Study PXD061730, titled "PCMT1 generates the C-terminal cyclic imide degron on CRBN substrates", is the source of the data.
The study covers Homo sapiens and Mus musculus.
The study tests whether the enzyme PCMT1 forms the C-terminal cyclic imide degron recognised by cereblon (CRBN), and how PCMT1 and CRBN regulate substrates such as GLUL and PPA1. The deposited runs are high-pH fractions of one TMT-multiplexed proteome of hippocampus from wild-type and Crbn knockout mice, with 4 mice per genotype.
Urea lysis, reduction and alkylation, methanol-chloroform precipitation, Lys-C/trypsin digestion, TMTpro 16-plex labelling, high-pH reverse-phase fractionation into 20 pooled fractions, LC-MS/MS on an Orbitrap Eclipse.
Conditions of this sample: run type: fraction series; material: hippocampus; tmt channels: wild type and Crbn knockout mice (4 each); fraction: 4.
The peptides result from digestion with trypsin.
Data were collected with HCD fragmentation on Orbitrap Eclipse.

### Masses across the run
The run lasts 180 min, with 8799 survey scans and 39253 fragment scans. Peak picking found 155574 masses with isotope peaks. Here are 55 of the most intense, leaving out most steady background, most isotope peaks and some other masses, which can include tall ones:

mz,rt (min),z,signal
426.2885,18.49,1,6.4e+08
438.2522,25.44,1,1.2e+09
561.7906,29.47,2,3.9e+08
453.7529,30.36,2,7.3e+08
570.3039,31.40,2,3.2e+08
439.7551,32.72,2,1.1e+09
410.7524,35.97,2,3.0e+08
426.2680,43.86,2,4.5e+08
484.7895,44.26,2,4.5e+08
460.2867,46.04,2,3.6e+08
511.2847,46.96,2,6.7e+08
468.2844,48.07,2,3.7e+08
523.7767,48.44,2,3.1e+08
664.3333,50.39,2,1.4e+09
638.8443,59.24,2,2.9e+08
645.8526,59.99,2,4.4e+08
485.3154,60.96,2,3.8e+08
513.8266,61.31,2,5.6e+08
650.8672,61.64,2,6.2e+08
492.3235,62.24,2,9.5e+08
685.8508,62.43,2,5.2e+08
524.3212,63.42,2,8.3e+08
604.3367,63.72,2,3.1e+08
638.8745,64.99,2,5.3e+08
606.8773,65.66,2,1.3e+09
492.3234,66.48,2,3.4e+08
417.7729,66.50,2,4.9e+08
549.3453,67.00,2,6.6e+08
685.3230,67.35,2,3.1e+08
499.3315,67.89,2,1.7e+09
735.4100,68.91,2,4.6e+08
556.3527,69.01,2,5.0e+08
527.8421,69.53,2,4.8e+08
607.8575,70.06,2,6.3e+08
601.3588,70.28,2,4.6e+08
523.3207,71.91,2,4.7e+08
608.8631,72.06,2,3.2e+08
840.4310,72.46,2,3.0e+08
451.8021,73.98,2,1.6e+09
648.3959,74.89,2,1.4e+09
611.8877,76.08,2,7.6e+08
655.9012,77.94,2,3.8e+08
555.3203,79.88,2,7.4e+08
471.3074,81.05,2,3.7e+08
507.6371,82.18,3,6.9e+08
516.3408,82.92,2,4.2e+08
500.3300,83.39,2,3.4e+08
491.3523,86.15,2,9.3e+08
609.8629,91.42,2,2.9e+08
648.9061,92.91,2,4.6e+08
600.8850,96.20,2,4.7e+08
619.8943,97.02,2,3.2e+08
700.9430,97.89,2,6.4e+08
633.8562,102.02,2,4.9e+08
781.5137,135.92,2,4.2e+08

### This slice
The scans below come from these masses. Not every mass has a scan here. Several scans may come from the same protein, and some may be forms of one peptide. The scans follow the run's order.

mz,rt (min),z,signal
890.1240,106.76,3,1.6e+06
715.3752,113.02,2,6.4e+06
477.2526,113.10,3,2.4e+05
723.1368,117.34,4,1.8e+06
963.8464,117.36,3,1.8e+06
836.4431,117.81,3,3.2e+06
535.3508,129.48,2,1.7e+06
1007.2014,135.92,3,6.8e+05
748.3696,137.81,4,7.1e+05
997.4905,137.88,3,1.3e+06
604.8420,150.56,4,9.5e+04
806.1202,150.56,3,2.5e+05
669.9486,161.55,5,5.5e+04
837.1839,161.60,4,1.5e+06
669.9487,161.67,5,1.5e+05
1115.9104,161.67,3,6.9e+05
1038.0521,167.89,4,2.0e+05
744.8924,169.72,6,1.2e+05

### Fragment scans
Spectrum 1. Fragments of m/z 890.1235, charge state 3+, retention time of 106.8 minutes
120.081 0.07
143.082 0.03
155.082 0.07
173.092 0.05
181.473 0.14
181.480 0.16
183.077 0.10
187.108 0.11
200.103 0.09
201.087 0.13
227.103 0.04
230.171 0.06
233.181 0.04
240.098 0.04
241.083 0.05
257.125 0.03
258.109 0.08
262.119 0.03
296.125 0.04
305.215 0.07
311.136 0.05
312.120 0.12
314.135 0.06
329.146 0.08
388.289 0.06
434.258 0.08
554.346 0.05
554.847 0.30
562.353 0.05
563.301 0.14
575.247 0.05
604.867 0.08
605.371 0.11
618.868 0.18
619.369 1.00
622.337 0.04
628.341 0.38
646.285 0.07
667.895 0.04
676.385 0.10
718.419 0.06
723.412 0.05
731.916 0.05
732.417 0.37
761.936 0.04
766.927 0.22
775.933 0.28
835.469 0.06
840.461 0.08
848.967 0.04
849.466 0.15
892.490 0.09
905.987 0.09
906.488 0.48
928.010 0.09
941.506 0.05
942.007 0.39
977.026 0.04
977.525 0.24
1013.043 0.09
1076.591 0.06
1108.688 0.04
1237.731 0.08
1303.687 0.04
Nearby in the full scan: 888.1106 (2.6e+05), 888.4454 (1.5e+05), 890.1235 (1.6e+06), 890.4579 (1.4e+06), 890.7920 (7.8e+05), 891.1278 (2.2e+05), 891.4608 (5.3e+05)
Rank 1: (+304.21)-EEIK(+304.21)EPESFNAAAQEAEAP
ID confidence: almost certain
Identified fragments:
y2 +AP: 187.108
b1 +(+304.21)-E: 434.258
b2 +E: 563.301
b3 +I: 676.385
b4 +K(+304.21): 1108.688
b4++: 554.847
b5 +E: 1237.731
b5++: 619.369
b6++ +P: 667.895
b7++ +E: 732.417
b8++ +S: 775.933
b9++ +F: 849.466
b10++ +N: 906.488
b11++ +A: 942.007
b12++ +A: 977.525
b13++ +A: 1013.043
b7-H2O++: 723.412
b8-H2O++: 766.927
b9-H2O++: 840.461
int(AA): 143.082
int(EA-CO): 173.092
int(EA-H2O): 183.077
int(AQ): 200.103
int(EA): 201.087
int(EP): 227.103
int(QE-H2O): 240.098
int(NAA): 257.125
int(QE): 258.109
int(FN): 262.119
int(PES-H2O): 296.125
int(AQE-H2O): 311.136
int(PES): 314.135
int(AQE): 329.146
int(K(+304.21)E): 562.353
int(PESFN): 575.247
int(PESFNA): 646.285
imm(F): 120.081
tag ion: 305.215

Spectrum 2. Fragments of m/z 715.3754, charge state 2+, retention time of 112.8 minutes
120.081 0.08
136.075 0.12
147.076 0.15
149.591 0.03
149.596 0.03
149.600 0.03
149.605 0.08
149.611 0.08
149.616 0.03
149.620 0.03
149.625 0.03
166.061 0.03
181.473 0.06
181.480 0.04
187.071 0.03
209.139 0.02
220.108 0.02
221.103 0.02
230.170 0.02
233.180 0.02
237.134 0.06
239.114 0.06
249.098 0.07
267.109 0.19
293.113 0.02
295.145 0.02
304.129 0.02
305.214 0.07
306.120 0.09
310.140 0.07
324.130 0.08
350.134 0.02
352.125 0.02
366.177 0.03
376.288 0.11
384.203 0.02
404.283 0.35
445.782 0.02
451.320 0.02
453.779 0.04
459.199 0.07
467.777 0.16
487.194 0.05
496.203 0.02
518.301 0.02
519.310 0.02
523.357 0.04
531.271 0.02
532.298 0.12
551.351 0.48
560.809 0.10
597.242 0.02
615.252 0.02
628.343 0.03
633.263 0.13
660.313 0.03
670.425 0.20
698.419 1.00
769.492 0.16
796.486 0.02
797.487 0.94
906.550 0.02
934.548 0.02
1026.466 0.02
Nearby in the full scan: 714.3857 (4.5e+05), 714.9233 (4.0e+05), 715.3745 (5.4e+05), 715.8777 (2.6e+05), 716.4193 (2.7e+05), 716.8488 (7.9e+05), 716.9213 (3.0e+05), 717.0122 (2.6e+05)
Rank 1: (+304.21)-VFFVHEGYQ
ID confidence: almost certain
Identified fragments:
y1 +Q: 147.076
y2 +Y: 310.140
y4 +EG: 496.203
y5 +H: 633.263
y8 +FFV: 1026.466
b1 +(+304.21)-V: 404.283
b2 +F: 551.351
b3 +F: 698.419
b4 +V: 797.487
b5 +H: 934.548
b5++: 467.777
b6++ +E: 532.298
b7++ +G: 560.809
y2-NH3: 293.113
y3-NH3: 350.134
y5-H2O: 615.252
a1: 376.288
a2: 523.357
a3: 670.425
a4: 769.492
a5: 906.550
int(EG): 187.071
int(VH-CO): 209.139
int(VH): 237.134
int(HE-CO): 239.114
int(HE-H2O): 249.098
int(HE): 267.109
int(FF): 295.145
int(HEG-H2O): 306.120
int(HEG): 324.130
int(VHE): 366.177
int(FVH): 384.203
int(HEGY): 487.194
int(FFVH): 531.271
imm(F): 120.081
imm(Y): 136.075
tag ion: 305.214

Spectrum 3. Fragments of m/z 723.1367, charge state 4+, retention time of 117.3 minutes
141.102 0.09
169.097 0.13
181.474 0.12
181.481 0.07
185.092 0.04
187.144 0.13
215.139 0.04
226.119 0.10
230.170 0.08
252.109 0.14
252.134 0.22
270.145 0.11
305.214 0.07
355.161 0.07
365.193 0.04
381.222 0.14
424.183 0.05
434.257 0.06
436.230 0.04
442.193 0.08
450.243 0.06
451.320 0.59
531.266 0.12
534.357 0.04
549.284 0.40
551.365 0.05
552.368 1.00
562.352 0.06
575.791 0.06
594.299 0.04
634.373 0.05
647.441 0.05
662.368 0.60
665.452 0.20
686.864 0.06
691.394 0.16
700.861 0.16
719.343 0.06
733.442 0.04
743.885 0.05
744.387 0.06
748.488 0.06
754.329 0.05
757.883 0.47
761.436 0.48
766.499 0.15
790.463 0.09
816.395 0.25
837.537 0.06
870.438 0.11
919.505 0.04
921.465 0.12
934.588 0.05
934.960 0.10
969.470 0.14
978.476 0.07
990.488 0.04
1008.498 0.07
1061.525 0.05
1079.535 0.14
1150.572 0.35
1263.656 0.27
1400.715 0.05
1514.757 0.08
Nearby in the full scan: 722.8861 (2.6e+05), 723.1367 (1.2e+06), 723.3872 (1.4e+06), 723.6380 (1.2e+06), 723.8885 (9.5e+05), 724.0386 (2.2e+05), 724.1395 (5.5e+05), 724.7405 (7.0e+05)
Rank 1: (+304.21)-EDLVC(+57.02)SAALHNPQESPATLTK(+304.21)
ID confidence: almost certain
Identified fragments:
y1 +K(+304.21): 451.320
y2 +T: 552.368
y3 +L: 665.452
y4 +T: 766.499
y5 +A: 837.537
y6 +P: 934.588
b1 +(+304.21)-E: 434.257
b2 +D: 549.284
b3 +L: 662.368
b4 +V: 761.436
b5 +C(+57.02): 921.465
b6 +S: 1008.498
b7 +A: 1079.535
b8 +A: 1150.572
b9 +L: 1263.656
b10 +H: 1400.715
b10++: 700.861
b11 +N: 1514.757
b11++: 757.883
b13++ +PQ: 870.438
b14++ +E: 934.960
b15++ +S: 978.476
y2-H2O: 534.357
y3-H2O: 647.441
y4-H2O: 748.488
b6-H2O: 990.488
b7-H2O: 1061.525
b15-H2O++: 969.470
a3: 634.373
a4: 733.442
int(PA-CO): 141.102
int(PA): 169.097
int(SP): 185.092
int(TL-CO): 187.144
int(TL): 215.139
int(PQ): 226.119
int(HN): 252.109
int(PAT-H2O): 252.134
int(PAT): 270.145
int(PQE): 355.161
int(LHN): 365.193
int(ALHN): 436.230
int(PQES): 442.193
tag ion: 305.214

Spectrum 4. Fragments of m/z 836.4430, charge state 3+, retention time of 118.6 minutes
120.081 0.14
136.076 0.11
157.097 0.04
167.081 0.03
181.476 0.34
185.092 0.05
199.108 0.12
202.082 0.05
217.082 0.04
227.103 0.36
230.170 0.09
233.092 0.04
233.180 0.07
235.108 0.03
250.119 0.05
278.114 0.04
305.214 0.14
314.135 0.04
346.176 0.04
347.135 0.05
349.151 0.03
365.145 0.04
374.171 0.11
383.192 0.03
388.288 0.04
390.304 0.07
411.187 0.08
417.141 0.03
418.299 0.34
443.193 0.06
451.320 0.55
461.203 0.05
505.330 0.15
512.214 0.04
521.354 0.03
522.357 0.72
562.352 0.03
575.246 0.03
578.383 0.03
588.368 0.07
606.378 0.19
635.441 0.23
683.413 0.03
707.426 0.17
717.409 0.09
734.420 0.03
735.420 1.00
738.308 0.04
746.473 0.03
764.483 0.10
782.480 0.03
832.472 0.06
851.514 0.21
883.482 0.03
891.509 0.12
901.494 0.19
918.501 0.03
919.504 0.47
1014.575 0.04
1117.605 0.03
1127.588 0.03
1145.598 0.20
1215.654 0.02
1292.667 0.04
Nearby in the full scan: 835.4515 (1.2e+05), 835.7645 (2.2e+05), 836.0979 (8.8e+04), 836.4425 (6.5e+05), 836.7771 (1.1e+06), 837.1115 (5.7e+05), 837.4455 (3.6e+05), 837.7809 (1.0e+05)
Rank 1: (+304.21)-LSTEPSPEFSNYSEIAK(+304.21)
ID confidence: almost certain
Identified fragments:
y1 +K(+304.21): 451.320
y2 +A: 522.357
y3 +I: 635.441
y4 +E: 764.483
y5 +S: 851.514
y6 +Y: 1014.575
y8 +SN: 1215.654
b1 +(+304.21)-L: 418.299
b2 +S: 505.330
b3 +T: 606.378
b4 +E: 735.420
b5 +P: 832.472
b6 +S: 919.504
b8 +PE: 1145.598
b9 +F: 1292.667
y4-H2O: 746.473
b3-H2O: 588.368
b4-H2O: 717.409
b6-H2O: 901.494
b8-H2O: 1127.588
a1: 390.304
a3: 578.383
a4: 707.426
a6: 891.509
a8: 1117.605
int(PS-CO): 157.097
int(PS-H2O): 167.081
int(PS): 185.092
int(EP-CO): 199.108
int(SN): 202.082
int(SE): 217.082
int(EP): 227.103
int(FS): 235.108
int(NY-CO): 250.119
int(NY): 278.114
int(EPS): 314.135
int(SNY-H2O): 347.135
int(FSN): 349.151
int(SNY): 365.145
int(PEF): 374.171
int(EPSP): 411.187
int(SPEF): 461.203
int(FSNY): 512.214
int(PEFSN): 575.246
int(PEFSNY): 738.308
imm(F): 120.081
imm(Y): 136.076
tag ion: 305.214

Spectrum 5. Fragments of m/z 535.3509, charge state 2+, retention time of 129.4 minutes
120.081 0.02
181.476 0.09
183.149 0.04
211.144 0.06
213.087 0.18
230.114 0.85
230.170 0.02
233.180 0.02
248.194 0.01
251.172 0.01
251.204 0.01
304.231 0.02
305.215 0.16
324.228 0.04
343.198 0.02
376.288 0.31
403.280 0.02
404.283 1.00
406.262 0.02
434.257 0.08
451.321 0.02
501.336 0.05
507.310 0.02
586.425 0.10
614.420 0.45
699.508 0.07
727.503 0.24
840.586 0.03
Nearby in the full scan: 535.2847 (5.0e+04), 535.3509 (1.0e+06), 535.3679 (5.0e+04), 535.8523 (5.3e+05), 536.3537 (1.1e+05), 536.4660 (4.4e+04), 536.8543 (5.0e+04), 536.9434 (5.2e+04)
Rank 1: (+304.21)-VPLLLPN
ID confidence: highly likely
Identified fragments:
y2 +PN: 230.114
y3 +L: 343.198
b1 +(+304.21)-V: 404.283
b2 +P: 501.336
b3 +L: 614.420
b4 +L: 727.503
b5 +L: 840.586
y2-NH3: 213.087
a1: 376.288
a3: 586.425
a4: 699.508
int(PL-CO): 183.149
int(PL): 211.144
int(PLL): 324.228
tag ion: 305.215

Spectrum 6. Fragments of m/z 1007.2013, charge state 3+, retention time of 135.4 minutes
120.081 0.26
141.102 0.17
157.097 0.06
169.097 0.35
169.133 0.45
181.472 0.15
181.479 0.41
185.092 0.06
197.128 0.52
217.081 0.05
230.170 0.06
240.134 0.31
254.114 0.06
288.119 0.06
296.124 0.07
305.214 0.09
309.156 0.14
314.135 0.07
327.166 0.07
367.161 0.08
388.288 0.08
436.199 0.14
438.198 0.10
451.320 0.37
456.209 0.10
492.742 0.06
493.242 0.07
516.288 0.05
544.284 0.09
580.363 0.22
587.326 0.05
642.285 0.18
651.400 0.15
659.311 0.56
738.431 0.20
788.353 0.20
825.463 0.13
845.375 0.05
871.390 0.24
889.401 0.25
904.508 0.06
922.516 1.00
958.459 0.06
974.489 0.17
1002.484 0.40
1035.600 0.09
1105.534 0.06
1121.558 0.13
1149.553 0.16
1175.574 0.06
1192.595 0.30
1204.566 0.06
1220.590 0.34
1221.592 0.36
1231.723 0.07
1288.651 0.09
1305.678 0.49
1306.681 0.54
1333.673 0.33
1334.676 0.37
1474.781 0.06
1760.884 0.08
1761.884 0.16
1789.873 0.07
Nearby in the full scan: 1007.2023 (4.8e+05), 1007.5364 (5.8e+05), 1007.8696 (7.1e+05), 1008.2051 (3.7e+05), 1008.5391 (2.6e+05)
Rank 1: RGSGSVDETLFALPAASEPVIPSSAEK(+304.21)
ID confidence: almost certain
Identified fragments:
y1 +K(+304.21): 451.320
y2 +E: 580.363
y3 +A: 651.400
y4 +S: 738.431
y5 +S: 825.463
y6 +P: 922.516
y7 +I: 1035.600
y9 +PV: 1231.723
b6: 544.284
b7 +D: 659.311
b8 +E: 788.353
b9 +T: 889.401
b10 +L: 1002.484
b11 +F: 1149.553
b12 +A: 1220.590
b13 +L: 1333.673
y6-H2O: 904.508
b7-NH3: 642.285
b9-H2O: 871.390
b9-H2O++: 436.199
b10-H2O++: 492.742
a6: 516.288
a10: 974.489
a11: 1121.558
a12: 1192.595
a13: 1305.678
int(PA-CO): 141.102
int(PS-CO): 157.097
int(PA): 169.097
int(PV-CO): 169.133
int(PS): 185.092
int(PV): 197.128
int(SE): 217.081
int(PAA): 240.134
int(ASE): 288.119
int(SEP-H2O): 296.124
int(SEP): 314.135
int(PAAS): 327.166
int(PAASE): 456.209
imm(F): 120.081
tag ion: 305.214
b10-H2O++ 13C: 493.242
b12 13C: 1221.592
a13 13C: 1306.681
b13 13C: 1334.676

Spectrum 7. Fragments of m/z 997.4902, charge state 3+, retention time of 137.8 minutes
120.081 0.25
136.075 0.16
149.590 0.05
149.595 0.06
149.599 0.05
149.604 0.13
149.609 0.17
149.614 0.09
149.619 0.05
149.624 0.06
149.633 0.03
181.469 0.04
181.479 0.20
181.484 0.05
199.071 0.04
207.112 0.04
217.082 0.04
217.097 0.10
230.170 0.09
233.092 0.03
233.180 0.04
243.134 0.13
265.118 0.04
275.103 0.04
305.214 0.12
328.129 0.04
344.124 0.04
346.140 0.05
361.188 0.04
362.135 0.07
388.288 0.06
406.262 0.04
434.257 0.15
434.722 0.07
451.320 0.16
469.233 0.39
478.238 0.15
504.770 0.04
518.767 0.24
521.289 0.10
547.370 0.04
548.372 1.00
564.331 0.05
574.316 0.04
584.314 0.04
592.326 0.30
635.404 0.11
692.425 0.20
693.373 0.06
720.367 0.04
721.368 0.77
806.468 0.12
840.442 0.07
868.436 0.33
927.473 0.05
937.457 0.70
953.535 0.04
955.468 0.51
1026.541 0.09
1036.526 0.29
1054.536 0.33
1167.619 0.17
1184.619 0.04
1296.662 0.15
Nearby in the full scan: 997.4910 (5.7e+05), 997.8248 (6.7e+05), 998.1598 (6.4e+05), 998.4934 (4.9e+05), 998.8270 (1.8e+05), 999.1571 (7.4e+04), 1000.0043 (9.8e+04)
Rank 1: (+304.21)-ESAEFSVLEYSEMGSSFNGSPK(+304.21)
ID confidence: almost certain
Identified fragments:
y1 +K(+304.21): 451.320
y2 +P: 548.372
y3 +S: 635.404
y4 +G: 692.425
y5 +N: 806.468
y6 +F: 953.535
y9 +GSS: 1184.619
b1 +(+304.21)-E: 434.257
b2 +S: 521.289
b3 +A: 592.326
b4 +E: 721.368
b5 +F: 868.436
b6 +S: 955.468
b7 +V: 1054.536
b8 +L: 1167.619
b9 +E: 1296.662
b3-H2O: 574.316
b6-H2O: 937.457
b7-H2O: 1036.526
a1: 406.262
a3: 564.331
a4: 693.373
a5: 840.442
a6: 927.473
a7: 1026.541
int(SE-H2O): 199.071
int(SE): 217.082
int(LE): 243.134
imm(F): 120.081
imm(Y): 136.075
tag ion: 305.214

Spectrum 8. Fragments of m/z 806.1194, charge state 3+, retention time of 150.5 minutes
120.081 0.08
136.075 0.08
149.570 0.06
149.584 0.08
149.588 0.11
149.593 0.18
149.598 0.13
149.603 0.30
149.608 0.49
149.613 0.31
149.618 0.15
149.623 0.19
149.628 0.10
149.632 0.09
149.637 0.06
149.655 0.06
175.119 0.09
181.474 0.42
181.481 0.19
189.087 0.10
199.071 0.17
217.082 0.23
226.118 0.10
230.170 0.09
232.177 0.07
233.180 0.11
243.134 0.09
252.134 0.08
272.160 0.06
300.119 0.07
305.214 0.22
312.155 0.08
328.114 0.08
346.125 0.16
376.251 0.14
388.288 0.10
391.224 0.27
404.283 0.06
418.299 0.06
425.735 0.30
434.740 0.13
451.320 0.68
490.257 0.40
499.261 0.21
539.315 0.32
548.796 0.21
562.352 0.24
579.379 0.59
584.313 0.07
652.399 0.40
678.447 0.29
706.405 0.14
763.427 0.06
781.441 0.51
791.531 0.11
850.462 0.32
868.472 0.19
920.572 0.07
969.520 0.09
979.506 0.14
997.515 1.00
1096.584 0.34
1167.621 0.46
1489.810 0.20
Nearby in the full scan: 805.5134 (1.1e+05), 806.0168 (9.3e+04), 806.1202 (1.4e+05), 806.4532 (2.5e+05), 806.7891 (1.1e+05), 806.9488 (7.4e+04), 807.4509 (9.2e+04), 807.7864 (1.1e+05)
Rank 1: (+304.21)-AYLESEVAISEELVQK(+304.21)
ID confidence: almost certain
Identified fragments:
y1 +K(+304.21): 451.320
y2 +Q: 579.379
y3 +V: 678.447
y4 +L: 791.531
y5 +E: 920.572
b1 +(+304.21)-A: 376.251
b2 +Y: 539.315
b3 +L: 652.399
b4 +E: 781.441
b5 +S: 868.472
b6 +E: 997.515
b7 +V: 1096.584
b8 +A: 1167.621
y2-NH3: 562.352
b4-H2O: 763.427
b5-H2O: 850.462
b6-H2O: 979.506
a6: 969.520
int(ES-CO): 189.087
int(ES-H2O): 199.071
int(ES): 217.082
int(LE): 243.134
int(AIS): 272.160
int(ESE-H2O): 328.114
int(ESE): 346.125
imm(Y): 136.075
tag ion: 305.214

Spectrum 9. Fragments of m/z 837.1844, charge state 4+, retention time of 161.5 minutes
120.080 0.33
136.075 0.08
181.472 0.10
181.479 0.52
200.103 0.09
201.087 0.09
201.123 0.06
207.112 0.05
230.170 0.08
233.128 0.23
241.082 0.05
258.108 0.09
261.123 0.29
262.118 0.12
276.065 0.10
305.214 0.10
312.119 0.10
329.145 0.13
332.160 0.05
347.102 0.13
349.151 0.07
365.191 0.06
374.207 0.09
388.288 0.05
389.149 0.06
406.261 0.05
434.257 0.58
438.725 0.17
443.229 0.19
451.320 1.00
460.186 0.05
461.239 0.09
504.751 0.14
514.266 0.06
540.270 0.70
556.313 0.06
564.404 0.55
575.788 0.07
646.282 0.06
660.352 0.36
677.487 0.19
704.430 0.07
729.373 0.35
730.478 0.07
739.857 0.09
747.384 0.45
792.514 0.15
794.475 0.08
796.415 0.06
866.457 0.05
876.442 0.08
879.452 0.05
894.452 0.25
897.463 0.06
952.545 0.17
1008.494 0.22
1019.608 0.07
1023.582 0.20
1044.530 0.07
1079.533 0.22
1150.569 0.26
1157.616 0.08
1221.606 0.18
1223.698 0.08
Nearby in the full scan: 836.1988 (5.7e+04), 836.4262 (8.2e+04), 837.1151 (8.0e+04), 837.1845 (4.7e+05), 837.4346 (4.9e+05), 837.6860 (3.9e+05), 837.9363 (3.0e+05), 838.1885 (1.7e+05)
Rank 1: (+304.21)-EPESFNAAAQEAEAPYISIAC(+57.02)DLIK(+304.21)
ID confidence: almost certain
Identified fragments:
y1 +K(+304.21): 451.320
y2 +I: 564.404
y3 +L: 677.487
y4 +D: 792.514
y5 +C(+57.02): 952.545
y6 +A: 1023.582
y8 +SI: 1223.698
b1 +(+304.21)-E: 434.257
b3 +PE: 660.352
b4 +S: 747.384
b5 +F: 894.452
b6 +N: 1008.494
b7 +A: 1079.533
b8 +A: 1150.569
b9 +A: 1221.606
b4-H2O: 729.373
b5-H2O: 876.442
a1: 406.261
a5: 866.457
int(AQ): 200.103
int(EA): 201.087
int(IS): 201.123
int(PY-CO): 233.128
int(QE): 258.108
int(PY): 261.123
int(FN): 262.118
int(C(+57.02)D): 276.065
int(AQE): 329.145
int(APY): 332.160
int(AC(+57.02)D): 347.102
int(SFN): 349.151
int(PYI): 374.207
int(C(+57.02)DL): 389.149
int(IAC(+57.02)D): 460.186
int(PYIS): 461.239
int(PESFNA): 646.282
imm(F): 120.080
imm(Y): 136.075
tag ion: 305.214

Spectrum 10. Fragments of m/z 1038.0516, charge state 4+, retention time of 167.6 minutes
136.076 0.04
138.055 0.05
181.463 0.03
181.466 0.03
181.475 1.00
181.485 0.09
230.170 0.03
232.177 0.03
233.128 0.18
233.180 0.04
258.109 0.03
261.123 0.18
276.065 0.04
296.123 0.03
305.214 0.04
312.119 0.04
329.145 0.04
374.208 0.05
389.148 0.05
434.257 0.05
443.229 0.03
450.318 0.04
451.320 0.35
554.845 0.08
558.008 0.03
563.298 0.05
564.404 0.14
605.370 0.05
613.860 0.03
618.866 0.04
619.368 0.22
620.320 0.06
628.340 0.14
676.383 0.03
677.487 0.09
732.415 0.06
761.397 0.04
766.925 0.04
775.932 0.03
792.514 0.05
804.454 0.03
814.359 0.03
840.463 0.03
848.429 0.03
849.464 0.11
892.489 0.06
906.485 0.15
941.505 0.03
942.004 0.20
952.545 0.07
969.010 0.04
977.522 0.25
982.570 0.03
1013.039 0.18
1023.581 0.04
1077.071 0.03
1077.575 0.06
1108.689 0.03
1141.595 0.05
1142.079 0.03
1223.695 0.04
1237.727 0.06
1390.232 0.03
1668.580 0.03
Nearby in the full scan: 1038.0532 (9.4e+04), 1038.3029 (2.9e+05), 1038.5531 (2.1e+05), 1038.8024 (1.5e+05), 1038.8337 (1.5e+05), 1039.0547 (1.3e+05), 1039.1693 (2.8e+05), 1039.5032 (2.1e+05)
Against scan 9, this peptide measures about 803.47 Da heavier. Recurring here: scan 9's b1, y1, y2, y3, y4, y5, y6 and y8.
Rank 1: (+304.21)-EEIK(+304.21)EPESFNAAAQEAEAPYISIAC(+57.02)DLIK(+304.21)
ID confidence: almost certain
Identified fragments:
y1 +K(+304.21): 451.320
y2 +I: 564.404
y3 +L: 677.487
y4 +D: 792.514
y5 +C(+57.02): 952.545
y6 +A: 1023.581
y8 +SI: 1223.695
b1 +(+304.21)-E: 434.257
b2 +E: 563.298
b3 +I: 676.383
b4 +K(+304.21): 1108.689
b4++: 554.845
b5 +E: 1237.727
b5++: 619.368
b7++ +PE: 732.415
b8++ +S: 775.932
b9++ +F: 849.464
b10++ +N: 906.485
b11++ +A: 942.004
b12++ +A: 977.522
b13++ +A: 1013.039
b14++ +Q: 1077.071
b15++ +E: 1141.595
b8-H2O++: 766.925
b9-H2O++: 840.463
b12-NH3++: 969.010
int(PY-CO): 233.128
int(QE): 258.109
int(PY): 261.123
int(C(+57.02)D): 276.065
int(AQE): 329.145
int(PYI): 374.208
int(C(+57.02)DL): 389.148
imm(Y): 136.076
tag ion: 305.214
b14++ 13C: 1077.575

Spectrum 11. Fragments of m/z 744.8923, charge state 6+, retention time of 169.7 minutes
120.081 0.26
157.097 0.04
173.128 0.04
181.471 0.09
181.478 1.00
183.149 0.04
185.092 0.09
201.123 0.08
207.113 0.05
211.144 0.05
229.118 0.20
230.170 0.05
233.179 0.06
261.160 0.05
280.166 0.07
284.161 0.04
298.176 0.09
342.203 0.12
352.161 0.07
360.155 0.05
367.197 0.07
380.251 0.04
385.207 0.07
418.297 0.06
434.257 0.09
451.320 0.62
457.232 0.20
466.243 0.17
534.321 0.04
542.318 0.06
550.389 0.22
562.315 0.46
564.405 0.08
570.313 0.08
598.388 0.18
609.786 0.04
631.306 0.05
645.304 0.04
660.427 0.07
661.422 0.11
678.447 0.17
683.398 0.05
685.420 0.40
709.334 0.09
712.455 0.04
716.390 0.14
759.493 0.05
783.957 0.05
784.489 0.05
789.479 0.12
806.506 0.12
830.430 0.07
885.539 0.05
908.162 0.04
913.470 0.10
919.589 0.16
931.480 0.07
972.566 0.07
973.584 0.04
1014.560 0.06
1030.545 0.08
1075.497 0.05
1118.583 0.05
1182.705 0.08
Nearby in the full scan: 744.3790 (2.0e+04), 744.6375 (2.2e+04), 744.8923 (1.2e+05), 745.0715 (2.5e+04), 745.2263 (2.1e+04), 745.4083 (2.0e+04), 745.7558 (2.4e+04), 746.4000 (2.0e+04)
Rank 1: (+304.21)-EQPGNTVSSGQEDFPSVLFETAASLPSLSPLSTVSFK(+304.21) picked at isotope +2
ID confidence: highly likely
Identified fragments:
y1 +K(+304.21): 451.320
y2 +F: 598.388
y3 +S: 685.420
y4 +V: 784.489
y5 +T: 885.539
y6 +S: 972.566
y8 +PL: 1182.705
y12++: 783.957
b1 +(+304.21)-E: 434.257
b2 +Q: 562.315
b4 +PG: 716.390
b5 +N: 830.430
b6 +T: 931.480
b7 +V: 1030.545
y10-NH3++: 683.398
b6-H2O: 913.470
a2: 534.321
int(SLP-H2O): 280.166
int(PSV): 284.161
int(SLP): 298.176
int(DFP): 360.155
int(SLPS): 385.207
imm(F): 120.081

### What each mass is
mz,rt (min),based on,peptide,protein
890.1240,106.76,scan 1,(+304.21)-EEIK(+304.21)EPESFNAAAQEAEAP,Rtn4
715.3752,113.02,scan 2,(+304.21)-VFFVHEGYQ,Pfkm
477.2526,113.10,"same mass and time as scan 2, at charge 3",(+304.21)-VFFVHEGYQ,Pfkm
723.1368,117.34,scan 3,(+304.21)-EDLVC(+57.02)SAALHNPQESPATLTK(+304.21),Rtn4
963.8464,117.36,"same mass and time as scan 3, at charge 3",(+304.21)-EDLVC(+57.02)SAALHNPQESPATLTK(+304.21),Rtn4
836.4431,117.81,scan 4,(+304.21)-LSTEPSPEFSNYSEIAK(+304.21),Rtn4
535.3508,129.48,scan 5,(+304.21)-VPLLLPN,Rtn4
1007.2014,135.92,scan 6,RGSGSVDETLFALPAASEPVIPSSAEK(+304.21),Rtn4
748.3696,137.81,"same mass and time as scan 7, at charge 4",(+304.21)-ESAEFSVLEYSEMGSSFNGSPK(+304.21),Rtn4
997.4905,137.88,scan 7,(+304.21)-ESAEFSVLEYSEMGSSFNGSPK(+304.21),Rtn4
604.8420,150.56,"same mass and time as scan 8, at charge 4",(+304.21)-AYLESEVAISEELVQK(+304.21),Rtn4
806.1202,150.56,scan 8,(+304.21)-AYLESEVAISEELVQK(+304.21),Rtn4
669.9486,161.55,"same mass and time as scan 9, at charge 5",(+304.21)-EPESFNAAAQEAEAPYISIAC(+57.02)DLIK(+304.21),Rtn4
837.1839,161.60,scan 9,(+304.21)-EPESFNAAAQEAEAPYISIAC(+57.02)DLIK(+304.21),Rtn4
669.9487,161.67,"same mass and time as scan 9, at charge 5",(+304.21)-EPESFNAAAQEAEAPYISIAC(+57.02)DLIK(+304.21),Rtn4
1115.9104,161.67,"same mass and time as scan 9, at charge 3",(+304.21)-EPESFNAAAQEAEAPYISIAC(+57.02)DLIK(+304.21),Rtn4
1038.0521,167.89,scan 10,(+304.21)-EEIK(+304.21)EPESFNAAAQEAEAPYISIAC(+57.02)DLIK(+304.21),Rtn4
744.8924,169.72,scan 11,(+304.21)-EQPGNTVSSGQEDFPSVLFETAASLPSLSPLSTVSFK(+304.21) picked at isotope +2,Rtn4

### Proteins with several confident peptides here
- Scans 1, 3, 4, 5, 6, 7, 8, 9, 10 and 11: 10 peptides of Reticulon-4 (Rtn4, Q99P72). These scans cover residues 163-189, 195-231, 272-293, 315-335, 653-681, 685-701, 918-924 and 1045-1060 of its 1162 residues.